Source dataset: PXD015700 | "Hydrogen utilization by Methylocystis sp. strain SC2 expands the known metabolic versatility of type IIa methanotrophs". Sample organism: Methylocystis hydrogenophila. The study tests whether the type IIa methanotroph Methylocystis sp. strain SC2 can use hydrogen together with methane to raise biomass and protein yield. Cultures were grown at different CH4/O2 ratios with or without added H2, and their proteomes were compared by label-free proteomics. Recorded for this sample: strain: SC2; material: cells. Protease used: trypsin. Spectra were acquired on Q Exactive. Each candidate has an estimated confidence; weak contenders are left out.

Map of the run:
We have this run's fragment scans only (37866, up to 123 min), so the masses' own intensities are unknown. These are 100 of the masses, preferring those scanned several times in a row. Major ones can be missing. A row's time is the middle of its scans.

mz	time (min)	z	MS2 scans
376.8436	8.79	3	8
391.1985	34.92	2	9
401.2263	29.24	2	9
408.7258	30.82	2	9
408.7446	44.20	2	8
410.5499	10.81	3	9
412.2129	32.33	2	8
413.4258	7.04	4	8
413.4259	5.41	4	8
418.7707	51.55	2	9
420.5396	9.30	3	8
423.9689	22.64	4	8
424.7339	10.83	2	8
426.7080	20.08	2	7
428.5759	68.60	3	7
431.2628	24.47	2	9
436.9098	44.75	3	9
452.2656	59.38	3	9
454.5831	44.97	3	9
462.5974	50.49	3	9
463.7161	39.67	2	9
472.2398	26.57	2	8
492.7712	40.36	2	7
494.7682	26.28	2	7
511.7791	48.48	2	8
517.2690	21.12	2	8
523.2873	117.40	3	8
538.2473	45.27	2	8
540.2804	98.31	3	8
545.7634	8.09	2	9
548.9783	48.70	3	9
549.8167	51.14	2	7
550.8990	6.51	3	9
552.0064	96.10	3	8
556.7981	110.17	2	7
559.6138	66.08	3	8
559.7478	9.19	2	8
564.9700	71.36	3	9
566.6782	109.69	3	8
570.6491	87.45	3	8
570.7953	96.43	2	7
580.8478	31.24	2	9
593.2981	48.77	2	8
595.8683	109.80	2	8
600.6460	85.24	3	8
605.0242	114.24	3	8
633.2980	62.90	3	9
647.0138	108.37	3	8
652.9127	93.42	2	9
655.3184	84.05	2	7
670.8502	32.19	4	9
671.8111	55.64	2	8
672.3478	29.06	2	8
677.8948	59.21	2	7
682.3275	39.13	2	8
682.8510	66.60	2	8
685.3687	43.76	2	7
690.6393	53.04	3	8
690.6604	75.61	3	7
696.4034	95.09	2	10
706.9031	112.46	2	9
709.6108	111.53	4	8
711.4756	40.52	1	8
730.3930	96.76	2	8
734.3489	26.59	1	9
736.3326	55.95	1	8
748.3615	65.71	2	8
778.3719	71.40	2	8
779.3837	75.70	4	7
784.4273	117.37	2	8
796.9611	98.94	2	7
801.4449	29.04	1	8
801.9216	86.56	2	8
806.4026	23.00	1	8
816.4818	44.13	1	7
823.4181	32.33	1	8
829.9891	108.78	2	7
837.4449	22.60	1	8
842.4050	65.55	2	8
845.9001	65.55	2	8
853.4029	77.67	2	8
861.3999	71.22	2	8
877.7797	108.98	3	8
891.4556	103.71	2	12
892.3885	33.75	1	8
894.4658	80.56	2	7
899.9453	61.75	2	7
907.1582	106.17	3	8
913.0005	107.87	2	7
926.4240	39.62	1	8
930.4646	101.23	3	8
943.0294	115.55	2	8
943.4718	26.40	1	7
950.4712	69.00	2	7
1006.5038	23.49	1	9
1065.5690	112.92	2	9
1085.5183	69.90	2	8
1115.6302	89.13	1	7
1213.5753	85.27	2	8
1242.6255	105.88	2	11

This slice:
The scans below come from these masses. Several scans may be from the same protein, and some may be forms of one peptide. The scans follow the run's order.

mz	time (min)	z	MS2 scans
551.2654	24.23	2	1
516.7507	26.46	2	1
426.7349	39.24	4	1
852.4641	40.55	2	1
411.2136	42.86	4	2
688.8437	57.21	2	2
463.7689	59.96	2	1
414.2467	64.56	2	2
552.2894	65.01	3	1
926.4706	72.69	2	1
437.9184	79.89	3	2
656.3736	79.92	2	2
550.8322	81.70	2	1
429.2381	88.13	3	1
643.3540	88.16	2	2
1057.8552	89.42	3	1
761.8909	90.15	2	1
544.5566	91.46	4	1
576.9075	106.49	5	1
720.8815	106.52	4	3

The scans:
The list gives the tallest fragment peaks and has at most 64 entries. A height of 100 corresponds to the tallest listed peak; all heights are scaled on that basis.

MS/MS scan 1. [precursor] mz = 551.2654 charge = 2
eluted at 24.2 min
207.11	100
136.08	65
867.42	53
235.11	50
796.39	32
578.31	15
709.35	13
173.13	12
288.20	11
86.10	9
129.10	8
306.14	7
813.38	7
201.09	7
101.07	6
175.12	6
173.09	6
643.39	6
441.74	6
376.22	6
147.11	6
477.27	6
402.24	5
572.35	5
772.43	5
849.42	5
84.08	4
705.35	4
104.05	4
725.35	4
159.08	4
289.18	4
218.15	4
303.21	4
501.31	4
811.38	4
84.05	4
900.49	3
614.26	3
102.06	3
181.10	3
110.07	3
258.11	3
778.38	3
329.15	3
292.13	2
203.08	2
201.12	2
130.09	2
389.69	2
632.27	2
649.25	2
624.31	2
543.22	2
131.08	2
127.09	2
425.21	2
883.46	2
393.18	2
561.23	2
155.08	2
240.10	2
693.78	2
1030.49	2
Candidate: AYASMTTSAAK
Probability correct: 0.99
Labelled peaks: 207.11: a2 | 136.08: Imm-Y | 867.42: y9 | 235.11: b2 | 796.39: y8 | 578.31: y6 | 709.35: y7 | 129.10: y1-H2O | 306.14: b3 | 376.22: y4 | 147.11: y1 | 477.27: y5 | 849.42: y9-H2O | 84.08: Imm-K-NH3 | 104.05: Imm-M | 159.08: internal AS | 289.18: y3 | 218.15: y2 | 778.38: y8-H2O | 201.12: y2-NH3 | 130.09: y1-NH3 | 389.69: y8-H2O^2 | 131.08: internal AS-CO | 425.21: y9-H2O^2 | 393.18: b4 | 1030.49: y10

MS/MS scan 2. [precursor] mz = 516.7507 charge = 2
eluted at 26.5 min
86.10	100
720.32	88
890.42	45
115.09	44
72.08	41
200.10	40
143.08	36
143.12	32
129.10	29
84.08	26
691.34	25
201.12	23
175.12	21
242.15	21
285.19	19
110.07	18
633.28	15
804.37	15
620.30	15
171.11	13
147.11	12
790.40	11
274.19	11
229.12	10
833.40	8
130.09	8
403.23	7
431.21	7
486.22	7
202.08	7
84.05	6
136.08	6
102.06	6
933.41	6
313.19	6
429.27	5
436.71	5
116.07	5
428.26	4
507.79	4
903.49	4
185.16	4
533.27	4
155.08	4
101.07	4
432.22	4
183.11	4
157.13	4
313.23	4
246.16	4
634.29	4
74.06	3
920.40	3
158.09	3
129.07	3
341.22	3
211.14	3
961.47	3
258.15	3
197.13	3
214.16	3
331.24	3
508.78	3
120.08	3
Candidate: AAGLSDDEVR
Probability correct: 0.99
Labelled peaks: 86.10: Imm-L/I | 720.32: y6 | 890.42: y8 | 115.09: a2 | 72.08: Imm-V | 200.10: b3 | 143.08: b2 | 143.12: internal GL-CO | 201.12: internal LS | 175.12: y1 | 285.19: a4 | 633.28: y5 | 171.11: internal GL | 274.19: y2 | 229.12: internal EV | 833.40: y7 | 403.23: y3 | 84.05: Imm-E-H2O | 102.06: Imm-E | 313.19: b4 | 436.71: y8-H2O^2 | 183.11: internal LS-H2O | 158.09: y1-NH3 | 258.15: internal GLS
Probably mixed in: AGLVASTGEAR (2+, m/z 516.28): 129.07: b2 | 242.15: b3 | 246.16: y2 | 432.22: y4 | 533.27: y5 | 620.30: y6 | 691.34: y7 | 790.40: y8 | 903.49: y9

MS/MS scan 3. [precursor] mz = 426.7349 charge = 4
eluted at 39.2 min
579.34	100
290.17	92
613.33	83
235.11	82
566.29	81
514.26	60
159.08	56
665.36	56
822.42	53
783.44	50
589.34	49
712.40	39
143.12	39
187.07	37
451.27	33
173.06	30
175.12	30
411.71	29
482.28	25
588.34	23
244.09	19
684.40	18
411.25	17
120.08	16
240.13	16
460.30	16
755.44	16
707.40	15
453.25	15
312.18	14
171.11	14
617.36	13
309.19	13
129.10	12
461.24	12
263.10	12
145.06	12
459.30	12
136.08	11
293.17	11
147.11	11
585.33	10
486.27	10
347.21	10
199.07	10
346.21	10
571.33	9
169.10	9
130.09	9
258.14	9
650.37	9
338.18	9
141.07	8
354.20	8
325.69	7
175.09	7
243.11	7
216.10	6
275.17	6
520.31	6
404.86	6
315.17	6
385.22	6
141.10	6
Candidate: IRDEVVAVDGAPAVHR
Probability correct: 0.99
Labelled peaks: 579.34: y5 | 290.17: y5^2 | 613.33: b5 | 514.26: b4 | 822.42: y8 | 783.44: b7 | 712.40: b6 | 143.12: internal VA-CO | 173.06: internal DG | 175.12: y1 | 411.71: y8^2 | 482.28: y4 | 244.09: internal DGA | 684.40: a6 | 411.25: y3 | 240.13: internal APA | 755.44: a7 | 707.40: y7 | 312.18: y2 | 171.11: internal VA | 461.24: y9^2 | 145.06: internal DG-CO | 585.33: a5 | 486.27: a4 | 169.10: internal AP | 650.37: y6 | 354.20: y7^2 | 325.69: y6^2 | 385.22: b3 | 141.10: internal AP-CO

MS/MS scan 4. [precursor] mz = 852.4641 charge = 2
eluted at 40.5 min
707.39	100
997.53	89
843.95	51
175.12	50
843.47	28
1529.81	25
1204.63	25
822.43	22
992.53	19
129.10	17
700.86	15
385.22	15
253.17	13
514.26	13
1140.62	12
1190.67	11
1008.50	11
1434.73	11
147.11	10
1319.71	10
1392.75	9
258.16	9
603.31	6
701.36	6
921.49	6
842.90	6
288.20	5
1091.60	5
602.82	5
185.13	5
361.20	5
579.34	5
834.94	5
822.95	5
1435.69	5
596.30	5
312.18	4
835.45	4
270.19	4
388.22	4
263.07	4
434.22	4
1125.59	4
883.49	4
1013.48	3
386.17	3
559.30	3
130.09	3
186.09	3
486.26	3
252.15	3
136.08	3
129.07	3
The same neutral mass as scan 3, in a different charge state. The peaks in common include that scan's b3, b4, y1, y2, y5, y7 and y8.
Candidate: IRDEVVAVDGAPAVHR
Probability correct: 0.99
Labelled peaks: 707.39: y7 | 997.53: b9 | 843.95: parent-NH3^2 | 175.12: y1 | 843.47: parent-H2O^2 | 1529.81: b15 | 1204.63: b12-H2O | 822.43: y8 | 992.53: y10 | 385.22: b3 | 253.17: b2-NH3 | 514.26: b4 | 1190.67: y12 | 1434.73: y14 | 1319.71: y13 | 1392.75: b14 | 603.31: b12-NH3^2 | 921.49: y9 | 1091.60: y11 | 602.82: b12-H2O^2 | 579.34: y5 | 596.30: b5-NH3 | 312.18: y2 | 270.19: b2 | 1125.59: b11 | 129.07: internal GA

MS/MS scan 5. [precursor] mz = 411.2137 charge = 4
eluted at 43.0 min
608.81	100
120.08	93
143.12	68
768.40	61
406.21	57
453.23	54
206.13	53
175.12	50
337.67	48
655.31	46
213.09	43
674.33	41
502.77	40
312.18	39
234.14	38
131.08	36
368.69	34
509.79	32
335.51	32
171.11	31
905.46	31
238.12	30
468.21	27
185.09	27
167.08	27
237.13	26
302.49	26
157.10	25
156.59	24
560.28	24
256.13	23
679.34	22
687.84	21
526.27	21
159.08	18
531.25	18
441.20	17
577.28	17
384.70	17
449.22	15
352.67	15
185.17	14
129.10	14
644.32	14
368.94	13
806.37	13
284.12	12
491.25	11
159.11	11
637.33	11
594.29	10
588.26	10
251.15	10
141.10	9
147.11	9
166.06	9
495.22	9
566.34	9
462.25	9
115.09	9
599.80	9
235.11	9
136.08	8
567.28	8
Candidate: VAPSAPDVHLEDVHR
Probability correct: 0.99
Labelled peaks: 608.81: y10^2 | 143.12: a2 | 768.40: y6 | 406.21: y10^3 | 453.23: y7^2 | 206.13: y3^2 | 175.12: y1 | 655.31: y5 | 213.09: internal PD | 502.77: y8^2 | 312.18: y2 | 131.08: internal SA-CO | 368.69: y13^4 | 335.51: y8^3 | 171.11: b2 | 905.46: y7 | 238.12: internal APS-H2O | 468.21: internal PSAPD | 185.09: internal PS | 167.08: internal PS-H2O | 237.13: internal VH | 302.49: y7^3 | 157.10: internal PS-CO | 156.59: y2^2 | 560.28: y9^2 | 256.13: internal APS | 687.84: y12^2 | 526.27: y4 | 159.08: internal SA | 384.70: y6^2 | 449.22: internal PDVH | 644.32: y11^2 | 368.94: y13^4 13C | 284.12: internal APD | 491.25: y13^3 | 251.15: internal HL | 495.22: internal HLED | 599.80: y10-H2O^2 | 567.28: internal PSAPDV

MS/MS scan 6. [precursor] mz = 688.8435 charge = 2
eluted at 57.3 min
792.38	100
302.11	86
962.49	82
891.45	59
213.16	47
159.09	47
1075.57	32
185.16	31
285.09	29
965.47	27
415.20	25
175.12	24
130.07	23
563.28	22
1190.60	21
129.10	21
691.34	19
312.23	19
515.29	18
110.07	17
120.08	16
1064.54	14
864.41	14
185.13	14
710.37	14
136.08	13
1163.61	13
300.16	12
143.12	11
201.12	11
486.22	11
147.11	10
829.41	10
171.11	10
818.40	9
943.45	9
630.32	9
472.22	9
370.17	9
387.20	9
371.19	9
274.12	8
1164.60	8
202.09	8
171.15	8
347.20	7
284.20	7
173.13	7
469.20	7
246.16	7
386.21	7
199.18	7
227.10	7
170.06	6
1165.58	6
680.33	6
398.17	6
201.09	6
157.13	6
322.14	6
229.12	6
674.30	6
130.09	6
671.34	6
Candidate: WDIAVTQSETAR
Probability correct: 0.99
Labelled peaks: 792.38: y7 | 302.11: b2 | 962.49: y9 | 891.45: y8 | 159.09: Imm-W | 1075.57: y10 | 415.20: b3 | 175.12: y1 | 563.28: y5 | 1190.60: y11 | 691.34: y6 | 185.13: internal IA | 300.16: internal DIA | 143.12: internal AV-CO | 201.12: internal VT | 171.11: internal AV | 387.20: a3 | 274.12: a2 | 347.20: y3 | 284.20: internal IAV | 173.13: internal VT-CO | 246.16: y2 | 680.33: parent-NH3^2 | 157.13: internal IA-CO | 229.12: internal DI
Probably mixed in: IVVVTAYDAPTAR (2+, m/z 688.38): 213.16: b2 | 312.23: b3 | 515.29: y5 | 630.32: y6 | 864.41: y8 | 965.47: y9 | 1064.54: y10

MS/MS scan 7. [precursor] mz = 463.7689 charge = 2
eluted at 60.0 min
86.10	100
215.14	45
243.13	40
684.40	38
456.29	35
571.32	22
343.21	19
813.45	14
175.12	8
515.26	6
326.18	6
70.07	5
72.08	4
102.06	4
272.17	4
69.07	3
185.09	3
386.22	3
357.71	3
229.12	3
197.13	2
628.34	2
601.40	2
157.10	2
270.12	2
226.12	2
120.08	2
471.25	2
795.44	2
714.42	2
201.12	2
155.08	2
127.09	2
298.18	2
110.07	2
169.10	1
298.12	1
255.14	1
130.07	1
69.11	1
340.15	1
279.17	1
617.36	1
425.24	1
Candidate: IEIDIPAR
Probability correct: 0.95
Labelled peaks: 86.10: Imm-L/I | 215.14: a2 | 243.13: b2 | 684.40: y6 | 456.29: y4 | 571.32: y5 | 343.21: y3 | 813.45: y7 | 175.12: y1 | 326.18: y3-NH3 | 70.07: Imm-P | 102.06: Imm-E | 229.12: internal ID | 471.25: b4 | 795.44: y7-H2O | 201.12: internal ID-CO | 169.10: internal PA

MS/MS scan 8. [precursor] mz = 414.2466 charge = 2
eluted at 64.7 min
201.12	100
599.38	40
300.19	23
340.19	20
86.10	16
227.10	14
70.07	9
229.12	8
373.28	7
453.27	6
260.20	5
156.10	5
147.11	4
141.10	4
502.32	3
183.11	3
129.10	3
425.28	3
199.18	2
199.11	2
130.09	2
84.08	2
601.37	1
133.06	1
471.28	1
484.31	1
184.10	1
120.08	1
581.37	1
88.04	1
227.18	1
Candidate: none found

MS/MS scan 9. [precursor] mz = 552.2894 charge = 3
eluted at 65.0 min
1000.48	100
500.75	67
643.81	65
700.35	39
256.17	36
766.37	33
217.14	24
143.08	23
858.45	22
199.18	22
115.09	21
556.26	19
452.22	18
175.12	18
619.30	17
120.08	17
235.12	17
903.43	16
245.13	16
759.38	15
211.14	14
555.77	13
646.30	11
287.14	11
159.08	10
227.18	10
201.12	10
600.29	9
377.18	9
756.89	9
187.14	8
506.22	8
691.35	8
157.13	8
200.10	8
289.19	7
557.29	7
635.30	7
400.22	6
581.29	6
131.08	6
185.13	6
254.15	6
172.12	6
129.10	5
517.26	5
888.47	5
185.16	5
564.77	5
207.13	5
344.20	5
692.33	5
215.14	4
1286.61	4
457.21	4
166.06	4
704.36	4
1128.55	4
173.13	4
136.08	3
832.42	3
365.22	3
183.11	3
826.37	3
Candidate: AALLSAQPHFLESDR
Probability correct: 0.99
Labelled peaks: 1000.48: y8 | 500.75: y8^2 | 643.81: y11^2 | 700.35: y12^2 | 256.17: b3 | 766.37: y6 | 143.08: b2 | 199.18: internal LL-CO | 115.09: a2 | 556.26: y9-NH3^2 | 452.22: y7^2 | 175.12: y1 | 619.30: y5 | 120.08: Imm-F | 235.12: internal PH | 903.43: y7 | 555.77: y9-H2O^2 | 287.14: internal SAQ | 159.08: internal SA | 227.18: internal LL | 201.12: internal LS | 600.29: y10^2 | 377.18: y3 | 756.89: y13^2 | 506.22: y4 | 691.35: y12-H2O^2 | 157.13: internal AL-CO | 200.10: internal AQ | 635.30: y11-NH3^2 | 400.22: internal LSAQ | 131.08: internal SA-CO | 185.13: internal AL | 564.77: y9^2 | 207.13: internal PH-CO | 1286.61: y11 | 1128.55: y9 | 173.13: internal LS-CO | 183.11: internal LS-H2O

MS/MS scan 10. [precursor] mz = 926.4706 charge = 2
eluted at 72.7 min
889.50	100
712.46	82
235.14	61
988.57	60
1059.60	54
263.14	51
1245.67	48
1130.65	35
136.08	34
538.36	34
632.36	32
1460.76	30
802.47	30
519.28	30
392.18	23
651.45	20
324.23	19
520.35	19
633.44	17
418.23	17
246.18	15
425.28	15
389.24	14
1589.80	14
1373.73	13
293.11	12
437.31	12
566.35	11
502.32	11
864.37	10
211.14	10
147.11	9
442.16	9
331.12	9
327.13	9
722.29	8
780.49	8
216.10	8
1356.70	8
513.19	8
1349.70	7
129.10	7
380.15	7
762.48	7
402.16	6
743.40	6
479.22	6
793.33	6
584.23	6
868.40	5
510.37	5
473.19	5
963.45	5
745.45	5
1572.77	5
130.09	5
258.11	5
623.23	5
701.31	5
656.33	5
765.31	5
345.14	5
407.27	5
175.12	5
Candidate: VYESQDAAVSGILTGDVK
Probability correct: 0.99
Labelled peaks: 889.50: y9 | 235.14: a2 | 988.57: y10 | 1059.60: y11 | 263.14: b2 | 1245.67: y13 | 1130.65: y12 | 136.08: Imm-Y | 632.36: y6 | 1460.76: y15 | 802.47: y8 | 519.28: y5 | 392.18: b3 | 418.23: y4 | 246.18: y2 | 1589.80: y16 | 1373.73: y14 | 293.11: internal YE | 864.37: b8 | 147.11: y1 | 331.12: internal SQD | 327.13: internal ESQ-H2O | 722.29: b6 | 216.10: internal SQ | 1356.70: y14-NH3 | 129.10: y1-H2O | 380.15: internal YES | 402.16: internal SQDA | 479.22: b4 | 793.33: b7 | 963.45: b9 | 745.45: y7 | 1572.77: y16-NH3 | 130.09: y1-NH3 | 258.11: internal DAA | 345.14: internal ESQ

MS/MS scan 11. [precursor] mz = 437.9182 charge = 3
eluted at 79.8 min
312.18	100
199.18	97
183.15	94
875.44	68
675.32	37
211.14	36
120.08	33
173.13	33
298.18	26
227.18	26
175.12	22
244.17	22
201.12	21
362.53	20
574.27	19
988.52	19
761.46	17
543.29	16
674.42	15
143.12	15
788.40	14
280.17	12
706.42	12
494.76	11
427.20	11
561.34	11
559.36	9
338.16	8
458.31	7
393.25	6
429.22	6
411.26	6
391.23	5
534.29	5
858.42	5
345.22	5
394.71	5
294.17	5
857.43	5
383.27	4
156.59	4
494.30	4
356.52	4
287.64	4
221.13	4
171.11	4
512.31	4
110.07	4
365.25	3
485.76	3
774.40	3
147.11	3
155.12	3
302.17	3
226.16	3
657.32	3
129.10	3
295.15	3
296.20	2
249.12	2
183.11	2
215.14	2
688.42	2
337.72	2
Candidate: ILPLSLTFDHR
Probability correct: 0.85
Could also be: IIPLSLTFDHR (0.15)
Labelled peaks for the first candidate: 312.18: y2 | 199.18: a2 | 183.15: internal LP-CO | 875.44: y7 | 675.32: y5 | 211.14: internal LP | 120.08: Imm-F | 298.18: internal PLS | 227.18: b2 | 175.12: y1 | 362.53: y9^3 | 574.27: y4 | 988.52: y8 | 543.29: y9^2 | 788.40: y6 | 280.17: internal PLS-H2O | 494.76: y8^2 | 427.20: y3 | 338.16: y5^2 | 429.22: y7-H2O^2 | 411.26: internal LPLS | 534.29: y9-H2O^2 | 394.71: y6^2 | 294.17: y2-H2O | 857.43: y7-H2O | 156.59: y2^2 | 287.64: y4^2 | 221.13: internal TF-CO | 512.31: internal PLSLT | 110.07: Imm-H | 485.76: y8-H2O^2 | 302.17: internal SLT | 657.32: y5-H2O | 295.15: y2-NH3 | 249.12: internal TF | 215.14: internal LT
Probably mixed in: LSLGLFPK (2+, m/z 437.77): 147.11: y1 | 201.12: b2 | 244.17: y2 | 391.23: y3 | 561.34: y5 | 674.42: y6 | 761.46: y7

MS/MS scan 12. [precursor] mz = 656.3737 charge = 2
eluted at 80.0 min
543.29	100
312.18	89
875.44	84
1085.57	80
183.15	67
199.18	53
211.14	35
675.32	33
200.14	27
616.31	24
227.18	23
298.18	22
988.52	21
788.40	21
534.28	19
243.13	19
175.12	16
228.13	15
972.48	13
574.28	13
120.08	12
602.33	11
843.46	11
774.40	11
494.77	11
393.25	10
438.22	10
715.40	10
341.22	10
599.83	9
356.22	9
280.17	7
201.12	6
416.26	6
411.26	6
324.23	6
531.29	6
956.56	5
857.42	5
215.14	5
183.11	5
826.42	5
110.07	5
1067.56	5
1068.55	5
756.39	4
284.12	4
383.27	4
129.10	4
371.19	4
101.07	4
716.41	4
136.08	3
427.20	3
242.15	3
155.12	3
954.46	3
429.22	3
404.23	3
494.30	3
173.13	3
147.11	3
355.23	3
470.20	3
Same neutral mass as scan 11, at another charge and at about the same time. Shared peaks include that scan's y3, y4, y5, y6, y7, y8, y8^2 and y9^2.
Candidate: ILPLSLTFDHR
Probability correct: 0.85
Could also be: IIPLSLTFDHR (0.15)
Labelled peaks for the first candidate: 543.29: y9^2 | 312.18: y2 | 875.44: y7 | 1085.57: y9 | 183.15: internal LP-CO | 199.18: a2 | 211.14: internal LP | 675.32: y5 | 227.18: b2 | 298.18: internal PLS | 988.52: y8 | 788.40: y6 | 534.28: y9-H2O^2 | 175.12: y1 | 574.28: y4 | 120.08: Imm-F | 494.77: y8^2 | 438.22: y7^2 | 599.83: y10^2 | 280.17: internal PLS-H2O | 201.12: internal LS | 411.26: internal LPLS | 324.23: b3 | 857.42: y7-H2O | 215.14: internal LT | 183.11: internal LS-H2O | 110.07: Imm-H | 1067.56: y9-H2O | 1068.55: y9-NH3 | 427.20: y3 | 429.22: y7-H2O^2 | 173.13: internal LS-CO

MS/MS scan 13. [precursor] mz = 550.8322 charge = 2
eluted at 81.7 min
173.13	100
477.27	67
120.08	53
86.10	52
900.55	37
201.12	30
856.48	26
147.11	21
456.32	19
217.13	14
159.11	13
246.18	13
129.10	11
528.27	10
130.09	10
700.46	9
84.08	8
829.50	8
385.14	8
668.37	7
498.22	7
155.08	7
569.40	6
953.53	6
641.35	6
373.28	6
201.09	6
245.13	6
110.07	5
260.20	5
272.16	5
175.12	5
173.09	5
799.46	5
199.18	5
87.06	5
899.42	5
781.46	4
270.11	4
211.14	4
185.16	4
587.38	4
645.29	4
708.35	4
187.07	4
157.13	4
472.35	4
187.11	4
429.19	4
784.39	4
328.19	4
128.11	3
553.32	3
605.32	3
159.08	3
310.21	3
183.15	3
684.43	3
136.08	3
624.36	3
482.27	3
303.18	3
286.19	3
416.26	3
Candidate: SIAELDVIIK
Probability correct: 0.99
Labelled peaks: 173.13: a2 | 86.10: Imm-L/I | 900.55: y8 | 201.12: b2 | 147.11: y1 | 129.10: y1-H2O | 130.09: y1-NH3 | 700.46: y6 | 84.08: Imm-K-NH3 | 829.50: y7 | 373.28: y3 | 201.09: internal AE | 260.20: y2 | 272.16: b3 | 173.09: internal AE-CO | 472.35: y4 | 328.19: internal LDV

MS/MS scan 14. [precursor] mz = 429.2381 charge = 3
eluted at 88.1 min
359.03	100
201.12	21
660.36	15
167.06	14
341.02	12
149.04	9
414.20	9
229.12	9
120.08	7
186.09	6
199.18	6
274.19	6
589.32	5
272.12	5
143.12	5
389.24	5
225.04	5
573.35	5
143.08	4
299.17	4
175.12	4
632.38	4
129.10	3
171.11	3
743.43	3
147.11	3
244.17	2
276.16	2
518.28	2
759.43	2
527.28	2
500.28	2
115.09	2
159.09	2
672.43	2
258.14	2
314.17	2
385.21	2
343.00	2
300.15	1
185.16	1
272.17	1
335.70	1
Candidate: DLGQLVAAEIEK
Probability correct: 0.99
Labelled peaks: 201.12: a2 | 660.36: y6 | 414.20: b4 | 229.12: b2 | 589.32: y5 | 272.12: internal AAE | 389.24: y3 | 299.17: internal LGQ | 129.10: y1-H2O | 147.11: y1 | 276.16: y2 | 518.28: y4 | 759.43: y7 | 527.28: b5 | 500.28: y4-H2O | 258.14: a3 | 314.17: internal AEI | 385.21: internal AAEI

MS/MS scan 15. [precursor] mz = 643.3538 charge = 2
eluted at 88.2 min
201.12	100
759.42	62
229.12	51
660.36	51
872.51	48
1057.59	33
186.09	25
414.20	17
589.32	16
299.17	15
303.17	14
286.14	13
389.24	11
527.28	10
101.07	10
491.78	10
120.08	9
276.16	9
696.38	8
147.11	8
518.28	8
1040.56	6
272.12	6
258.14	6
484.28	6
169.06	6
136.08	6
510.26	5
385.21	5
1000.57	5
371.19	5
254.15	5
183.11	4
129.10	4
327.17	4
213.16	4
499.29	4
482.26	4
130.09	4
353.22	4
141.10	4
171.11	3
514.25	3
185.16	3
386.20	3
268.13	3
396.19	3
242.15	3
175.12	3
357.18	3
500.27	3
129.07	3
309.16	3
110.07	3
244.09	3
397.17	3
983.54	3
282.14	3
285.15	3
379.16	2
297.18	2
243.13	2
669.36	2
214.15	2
Same neutral mass as scan 14, at another charge and at about the same time. Recurring here: that scan's b5, y1, y2, y3, y4, y5, y6 and y7.
Candidate: DLGQLVAAEIEK
Probability correct: 0.99
Labelled peaks: 201.12: a2 | 759.42: y7 | 229.12: b2 | 660.36: y6 | 872.51: y8 | 1057.59: y10 | 186.09: internal GQ | 414.20: b4 | 589.32: y5 | 299.17: internal LGQ | 286.14: b3 | 389.24: y3 | 527.28: b5 | 101.07: Imm-Q | 491.78: y9-H2O^2 | 276.16: y2 | 147.11: y1 | 518.28: y4 | 1040.56: y10-NH3 | 272.12: internal AAE | 258.14: a3 | 510.26: b5-NH3 | 385.21: internal AAEI | 1000.57: y9 | 371.19: internal VAAE | 129.10: y1-H2O | 213.16: internal LV | 499.29: a5 | 130.09: y1-NH3 | 171.11: internal LG | 185.16: internal LV-CO | 386.20: a4 | 268.13: b3-H2O | 396.19: b4-H2O | 242.15: internal QL | 500.27: y4-H2O | 397.17: b4-NH3 | 983.54: y9-NH3 | 243.13: internal EI | 214.15: internal QL-CO

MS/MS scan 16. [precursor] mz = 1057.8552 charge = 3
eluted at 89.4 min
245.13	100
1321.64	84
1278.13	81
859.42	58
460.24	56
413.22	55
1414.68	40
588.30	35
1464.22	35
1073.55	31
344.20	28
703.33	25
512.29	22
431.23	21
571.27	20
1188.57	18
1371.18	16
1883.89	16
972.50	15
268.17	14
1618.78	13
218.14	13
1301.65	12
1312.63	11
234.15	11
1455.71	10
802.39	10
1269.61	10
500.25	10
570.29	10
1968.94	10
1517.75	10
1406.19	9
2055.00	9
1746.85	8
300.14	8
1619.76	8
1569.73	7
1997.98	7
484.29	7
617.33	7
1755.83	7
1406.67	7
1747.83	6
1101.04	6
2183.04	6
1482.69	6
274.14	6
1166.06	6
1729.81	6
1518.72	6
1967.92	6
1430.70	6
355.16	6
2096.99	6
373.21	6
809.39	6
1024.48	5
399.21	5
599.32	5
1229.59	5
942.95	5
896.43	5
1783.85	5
Candidate: MIVSVSPQEGFLHQTSELDTLGVDQPESK
Probability correct: 0.99
Labelled peaks: 245.13: b2 | 1321.64: y24^2 | 1278.13: y23^2 | 859.42: y8 | 460.24: y4 | 413.22: b4-H2O | 1414.68: y26^2 | 588.30: y5 | 1464.22: y27^2 | 1073.55: y10 | 344.20: b3 | 703.33: y6 | 512.29: b5-H2O | 431.23: b4 | 571.27: y5-NH3 | 1188.57: y11 | 1371.18: y25^2 | 1883.89: y17 | 972.50: y9 | 1618.78: y15 | 1301.65: y12 | 1312.63: y24-H2O^2 | 234.15: y2 | 1455.71: y27-NH3^2 | 802.39: y7 | 1269.61: y23-NH3^2 | 570.29: y5-H2O | 1517.75: y14 | 1746.85: y16 | 617.33: b6 | 1101.04: y20^2 | 2183.04: b20-NH3 | 274.14: internal SVS | 1729.81: y16-NH3 | 1430.70: y13 | 355.16: internal PQE | 373.21: internal VSVS | 599.32: b6-H2O | 1229.59: y22^2

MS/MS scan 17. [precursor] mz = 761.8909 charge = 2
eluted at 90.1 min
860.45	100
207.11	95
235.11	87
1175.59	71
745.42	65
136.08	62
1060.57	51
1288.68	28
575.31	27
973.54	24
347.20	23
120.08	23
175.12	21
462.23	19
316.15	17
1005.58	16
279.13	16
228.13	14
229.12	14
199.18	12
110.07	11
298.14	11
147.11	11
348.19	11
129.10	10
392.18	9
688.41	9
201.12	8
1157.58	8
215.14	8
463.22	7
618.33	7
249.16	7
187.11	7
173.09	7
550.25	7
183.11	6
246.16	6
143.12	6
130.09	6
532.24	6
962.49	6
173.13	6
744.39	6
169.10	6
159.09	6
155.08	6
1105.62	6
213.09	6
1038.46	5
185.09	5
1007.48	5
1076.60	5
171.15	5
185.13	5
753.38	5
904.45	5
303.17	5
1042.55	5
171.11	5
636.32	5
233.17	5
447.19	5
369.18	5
Candidate: AYLDSIDGLIDTAR
Probability correct: 0.99
Labelled peaks: 860.45: y8 | 207.11: a2 | 235.11: b2 | 1175.59: y11 | 745.42: y7 | 136.08: Imm-Y | 1060.57: y10 | 1288.68: y12 | 575.31: y5 | 973.54: y9 | 347.20: y3 | 175.12: y1 | 462.23: y4 | 316.15: internal LDS | 229.12: internal LD | 298.14: internal LDS-H2O | 348.19: b3 | 392.18: internal YLD | 688.41: y6 | 201.12: internal SI | 1157.58: y11-H2O | 463.22: b4 | 173.09: internal TA | 550.25: b5 | 183.11: internal SI-H2O | 246.16: y2 | 143.12: internal GL-CO | 532.24: b5-H2O | 173.13: internal SI-CO | 155.08: internal TA-H2O | 753.38: parent-NH3^2 | 1042.55: y10-H2O | 171.11: internal GL

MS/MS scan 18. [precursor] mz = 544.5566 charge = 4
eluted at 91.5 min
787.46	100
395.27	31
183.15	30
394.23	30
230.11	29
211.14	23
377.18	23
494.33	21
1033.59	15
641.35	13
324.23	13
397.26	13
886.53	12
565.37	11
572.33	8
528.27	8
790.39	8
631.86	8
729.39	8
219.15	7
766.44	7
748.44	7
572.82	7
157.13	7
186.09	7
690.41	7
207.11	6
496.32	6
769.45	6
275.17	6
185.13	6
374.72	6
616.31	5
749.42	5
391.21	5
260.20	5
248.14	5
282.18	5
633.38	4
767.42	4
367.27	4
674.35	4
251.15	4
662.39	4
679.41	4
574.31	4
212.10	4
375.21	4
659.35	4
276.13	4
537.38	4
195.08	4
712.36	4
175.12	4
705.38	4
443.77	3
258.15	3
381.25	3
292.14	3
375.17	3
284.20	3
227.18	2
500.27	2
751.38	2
Candidate: PIIAVANSFTQFVPGHVHLK
Probability correct: 0.99
Labelled peaks: 787.46: y7 | 395.27: b4 | 183.15: a2 | 394.23: y7^2 | 230.11: internal TQ | 211.14: b2 | 377.18: internal FTQ | 494.33: b5 | 1033.59: y9 | 641.35: internal PGHVHL | 324.23: b3 | 397.26: y3 | 886.53: y8 | 565.37: b6 | 528.27: internal PGHVH | 631.86: y11^2 | 766.44: b8 | 748.44: b8-H2O | 572.82: y10-NH3^2 | 157.13: internal IA-CO | 186.09: internal AN | 690.41: y6 | 496.32: y4 | 185.13: internal IA | 749.42: b8-NH3 | 391.21: internal VPGH | 260.20: y2 | 248.14: internal QF-CO | 633.38: y5 | 367.27: a4 | 251.15: internal HL | 662.39: b7-NH3 | 679.41: b7 | 212.10: internal TQ-H2O | 276.13: internal QF | 537.38: a6 | 705.38: y12^2 | 443.77: y8^2 | 292.14: internal PGH | 284.20: internal IAV | 227.18: internal II

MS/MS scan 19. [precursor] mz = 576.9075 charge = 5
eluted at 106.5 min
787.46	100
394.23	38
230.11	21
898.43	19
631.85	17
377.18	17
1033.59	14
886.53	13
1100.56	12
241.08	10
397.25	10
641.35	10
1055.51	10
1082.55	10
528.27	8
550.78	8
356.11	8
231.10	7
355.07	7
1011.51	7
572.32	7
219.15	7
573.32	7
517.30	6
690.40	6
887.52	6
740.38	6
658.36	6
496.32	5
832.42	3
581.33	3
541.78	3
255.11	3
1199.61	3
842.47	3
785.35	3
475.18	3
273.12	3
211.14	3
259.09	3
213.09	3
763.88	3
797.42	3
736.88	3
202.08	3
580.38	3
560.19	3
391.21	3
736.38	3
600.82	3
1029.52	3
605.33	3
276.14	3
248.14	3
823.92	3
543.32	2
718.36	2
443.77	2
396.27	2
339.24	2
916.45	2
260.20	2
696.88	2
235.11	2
Relative to scan 18, the neutral mass is about 705.30 Da heavier. Shared peaks include that scan's y4, y6, y7, y7^2, y8, y8^2, y9 and y11^2. Shifted by that mass: that scan's b2 to 916.45 (b8 here), b3 to 1029.52 (b9 here), b4 to 1100.56 (b10 here), b5 to 1199.61 (b11 here).
Candidate: EEDFGKPIIAVANSFTQFVPGHVHLK
Probability correct: 0.99
Labelled peaks: 787.46: y7 | 394.23: y7^2 | 230.11: internal TQ | 898.43: b8-H2O | 631.85: y11^2 | 377.18: internal FTQ | 1033.59: y9 | 886.53: y8 | 1100.56: b10 | 241.08: b2-H2O | 397.25: y3 | 641.35: internal PGHVHL | 1082.55: b10-H2O | 528.27: internal PGHVH | 550.78: b10^2 | 356.11: b3-H2O | 231.10: a2 | 1011.51: b9-H2O | 517.30: y9^2 | 690.40: y6 | 740.38: y13-NH3^2 | 496.32: y4 | 832.42: y15-H2O^2 | 581.33: y10^2 | 541.78: b10-H2O^2 | 255.11: internal ANS-H2O | 1199.61: b11 | 785.35: b7-H2O | 273.12: internal ANS | 211.14: internal PI | 259.09: b2 | 797.42: y14-NH3^2 | 736.88: b14^2 13C | 202.08: internal NS | 560.19: b5-H2O | 391.21: internal VPGH | 736.38: b14^2 | 1029.52: b9 | 276.14: internal QF | 248.14: internal QF-CO | 443.77: y8^2 | 339.24: internal KPI | 916.45: b8 | 260.20: y2 | 696.88: y12-NH3^2 | 235.11: internal SF

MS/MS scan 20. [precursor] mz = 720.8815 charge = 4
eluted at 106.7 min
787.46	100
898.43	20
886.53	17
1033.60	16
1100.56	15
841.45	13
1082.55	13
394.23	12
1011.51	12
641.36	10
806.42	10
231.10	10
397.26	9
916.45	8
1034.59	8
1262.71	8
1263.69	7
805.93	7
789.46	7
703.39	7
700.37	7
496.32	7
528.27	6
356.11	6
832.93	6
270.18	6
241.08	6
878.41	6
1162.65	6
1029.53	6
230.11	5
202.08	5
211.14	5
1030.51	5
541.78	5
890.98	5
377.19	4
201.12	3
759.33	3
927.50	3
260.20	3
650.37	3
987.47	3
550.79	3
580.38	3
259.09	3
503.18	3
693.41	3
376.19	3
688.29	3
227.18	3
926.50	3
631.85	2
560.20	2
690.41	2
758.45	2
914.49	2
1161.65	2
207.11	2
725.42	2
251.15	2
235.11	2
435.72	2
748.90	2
The same neutral mass as scan 19, in a different charge state and at about the same time. Shared peaks include that scan's y3, y4, y6, y7, y7^2, y8, y9 and y11^2.
Candidate: EEDFGKPIIAVANSFTQFVPGHVHLK
Probability correct: 0.99
Labelled peaks: 787.46: y7 | 898.43: b8-H2O | 886.53: y8 | 1033.60: y9 | 1100.56: b10 | 841.45: y15^2 | 1082.55: b10-H2O | 394.23: y7^2 | 1011.51: b9-H2O | 641.36: internal PGHVHL | 231.10: a2 | 397.26: y3 | 916.45: b8 | 1262.71: y11 | 805.93: y14^2 | 496.32: y4 | 528.27: internal PGHVH | 356.11: b3-H2O | 832.93: y15-NH3^2 | 241.08: b2-H2O | 1029.53: b9 | 230.11: internal TQ | 202.08: internal NS | 211.14: internal PI | 541.78: b10-H2O^2 | 890.98: y16^2 | 377.19: internal FTQ | 260.20: y2 | 550.79: b10^2 | 259.09: b2 | 503.18: b4-H2O | 688.29: b6-H2O | 227.18: internal II | 926.50: y17^2 | 631.85: y11^2 | 560.20: b5-H2O | 690.41: y6 | 1161.65: y10 | 207.11: internal SF-CO | 251.15: internal HL | 235.11: internal SF | 748.90: y13^2

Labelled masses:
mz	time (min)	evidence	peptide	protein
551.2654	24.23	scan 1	AYASMTTSAAK	ilvD
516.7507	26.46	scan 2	AAGLSDDEVR	Uncharacterized protein (A0A3G8M172)
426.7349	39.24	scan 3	IRDEVVAVDGAPAVHR	Dihydrolipoamide acetyltransferase component of pyruvate dehydrogenase complex (A0A3G8M813)
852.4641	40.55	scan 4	IRDEVVAVDGAPAVHR	Dihydrolipoamide acetyltransferase component of pyruvate dehydrogenase complex (A0A3G8M813)
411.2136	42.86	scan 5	VAPSAPDVHLEDVHR	ilvD
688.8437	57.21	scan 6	WDIAVTQSETAR	ilvD
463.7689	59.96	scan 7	IEIDIPAR	ilvD
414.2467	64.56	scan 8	no label	-
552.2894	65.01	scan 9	AALLSAQPHFLESDR	MxaH protein (A0ABX6EJF0)
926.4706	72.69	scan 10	VYESQDAAVSGILTGDVK	ilvD
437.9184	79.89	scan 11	ILPLSLTFDHR	Dihydrolipoamide acetyltransferase component of pyruvate dehydrogenase complex (A0A3G8M813)
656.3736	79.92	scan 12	ILPLSLTFDHR	Dihydrolipoamide acetyltransferase component of pyruvate dehydrogenase complex (A0A3G8M813)
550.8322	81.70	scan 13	SIAELDVIIK	Uncharacterized protein (A0A3G8M172)
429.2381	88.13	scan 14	DLGQLVAAEIEK	ilvD
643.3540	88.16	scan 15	DLGQLVAAEIEK	ilvD
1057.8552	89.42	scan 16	MIVSVSPQEGFLHQTSELDTLGVDQPESK	ABC transporter substrate-binding protein (A0ABX6EKA5)
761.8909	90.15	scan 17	AYLDSIDGLIDTAR	Uncharacterized protein (A0A3G8M172)
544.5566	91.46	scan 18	PIIAVANSFTQFVPGHVHLK	ilvD
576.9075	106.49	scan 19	EEDFGKPIIAVANSFTQFVPGHVHLK	ilvD
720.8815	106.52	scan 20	EEDFGKPIIAVANSFTQFVPGHVHLK	ilvD

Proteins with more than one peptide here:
- Scans 1, 5, 6, 7, 10, 14, 15, 18, 19 and 20: 8 peptides of Dihydroxy-acid dehydratase (ilvD, A0ABX6EFF4, Methylocystis rosea). These scans cover residues 29-66, 314-328, 364-375, 454-471, 547-554 and 593-603 of its 610 residues.
- Scans 2, 13 and 17: 3 peptides of Uncharacterized protein (EHO51_00715, A0A3G8M172, Methylocystis rosea). These scans cover residues 194-207, 262-271 and 506-515 of its 735 residues.
- Scans 3, 4, 11 and 12: 2 peptides of Dihydrolipoamide acetyltransferase component of pyruvate dehydrogenase complex (EHO51_11150, A0A3G8M813, Methylocystis rosea). These scans cover residues 318-344 of its 366 residues.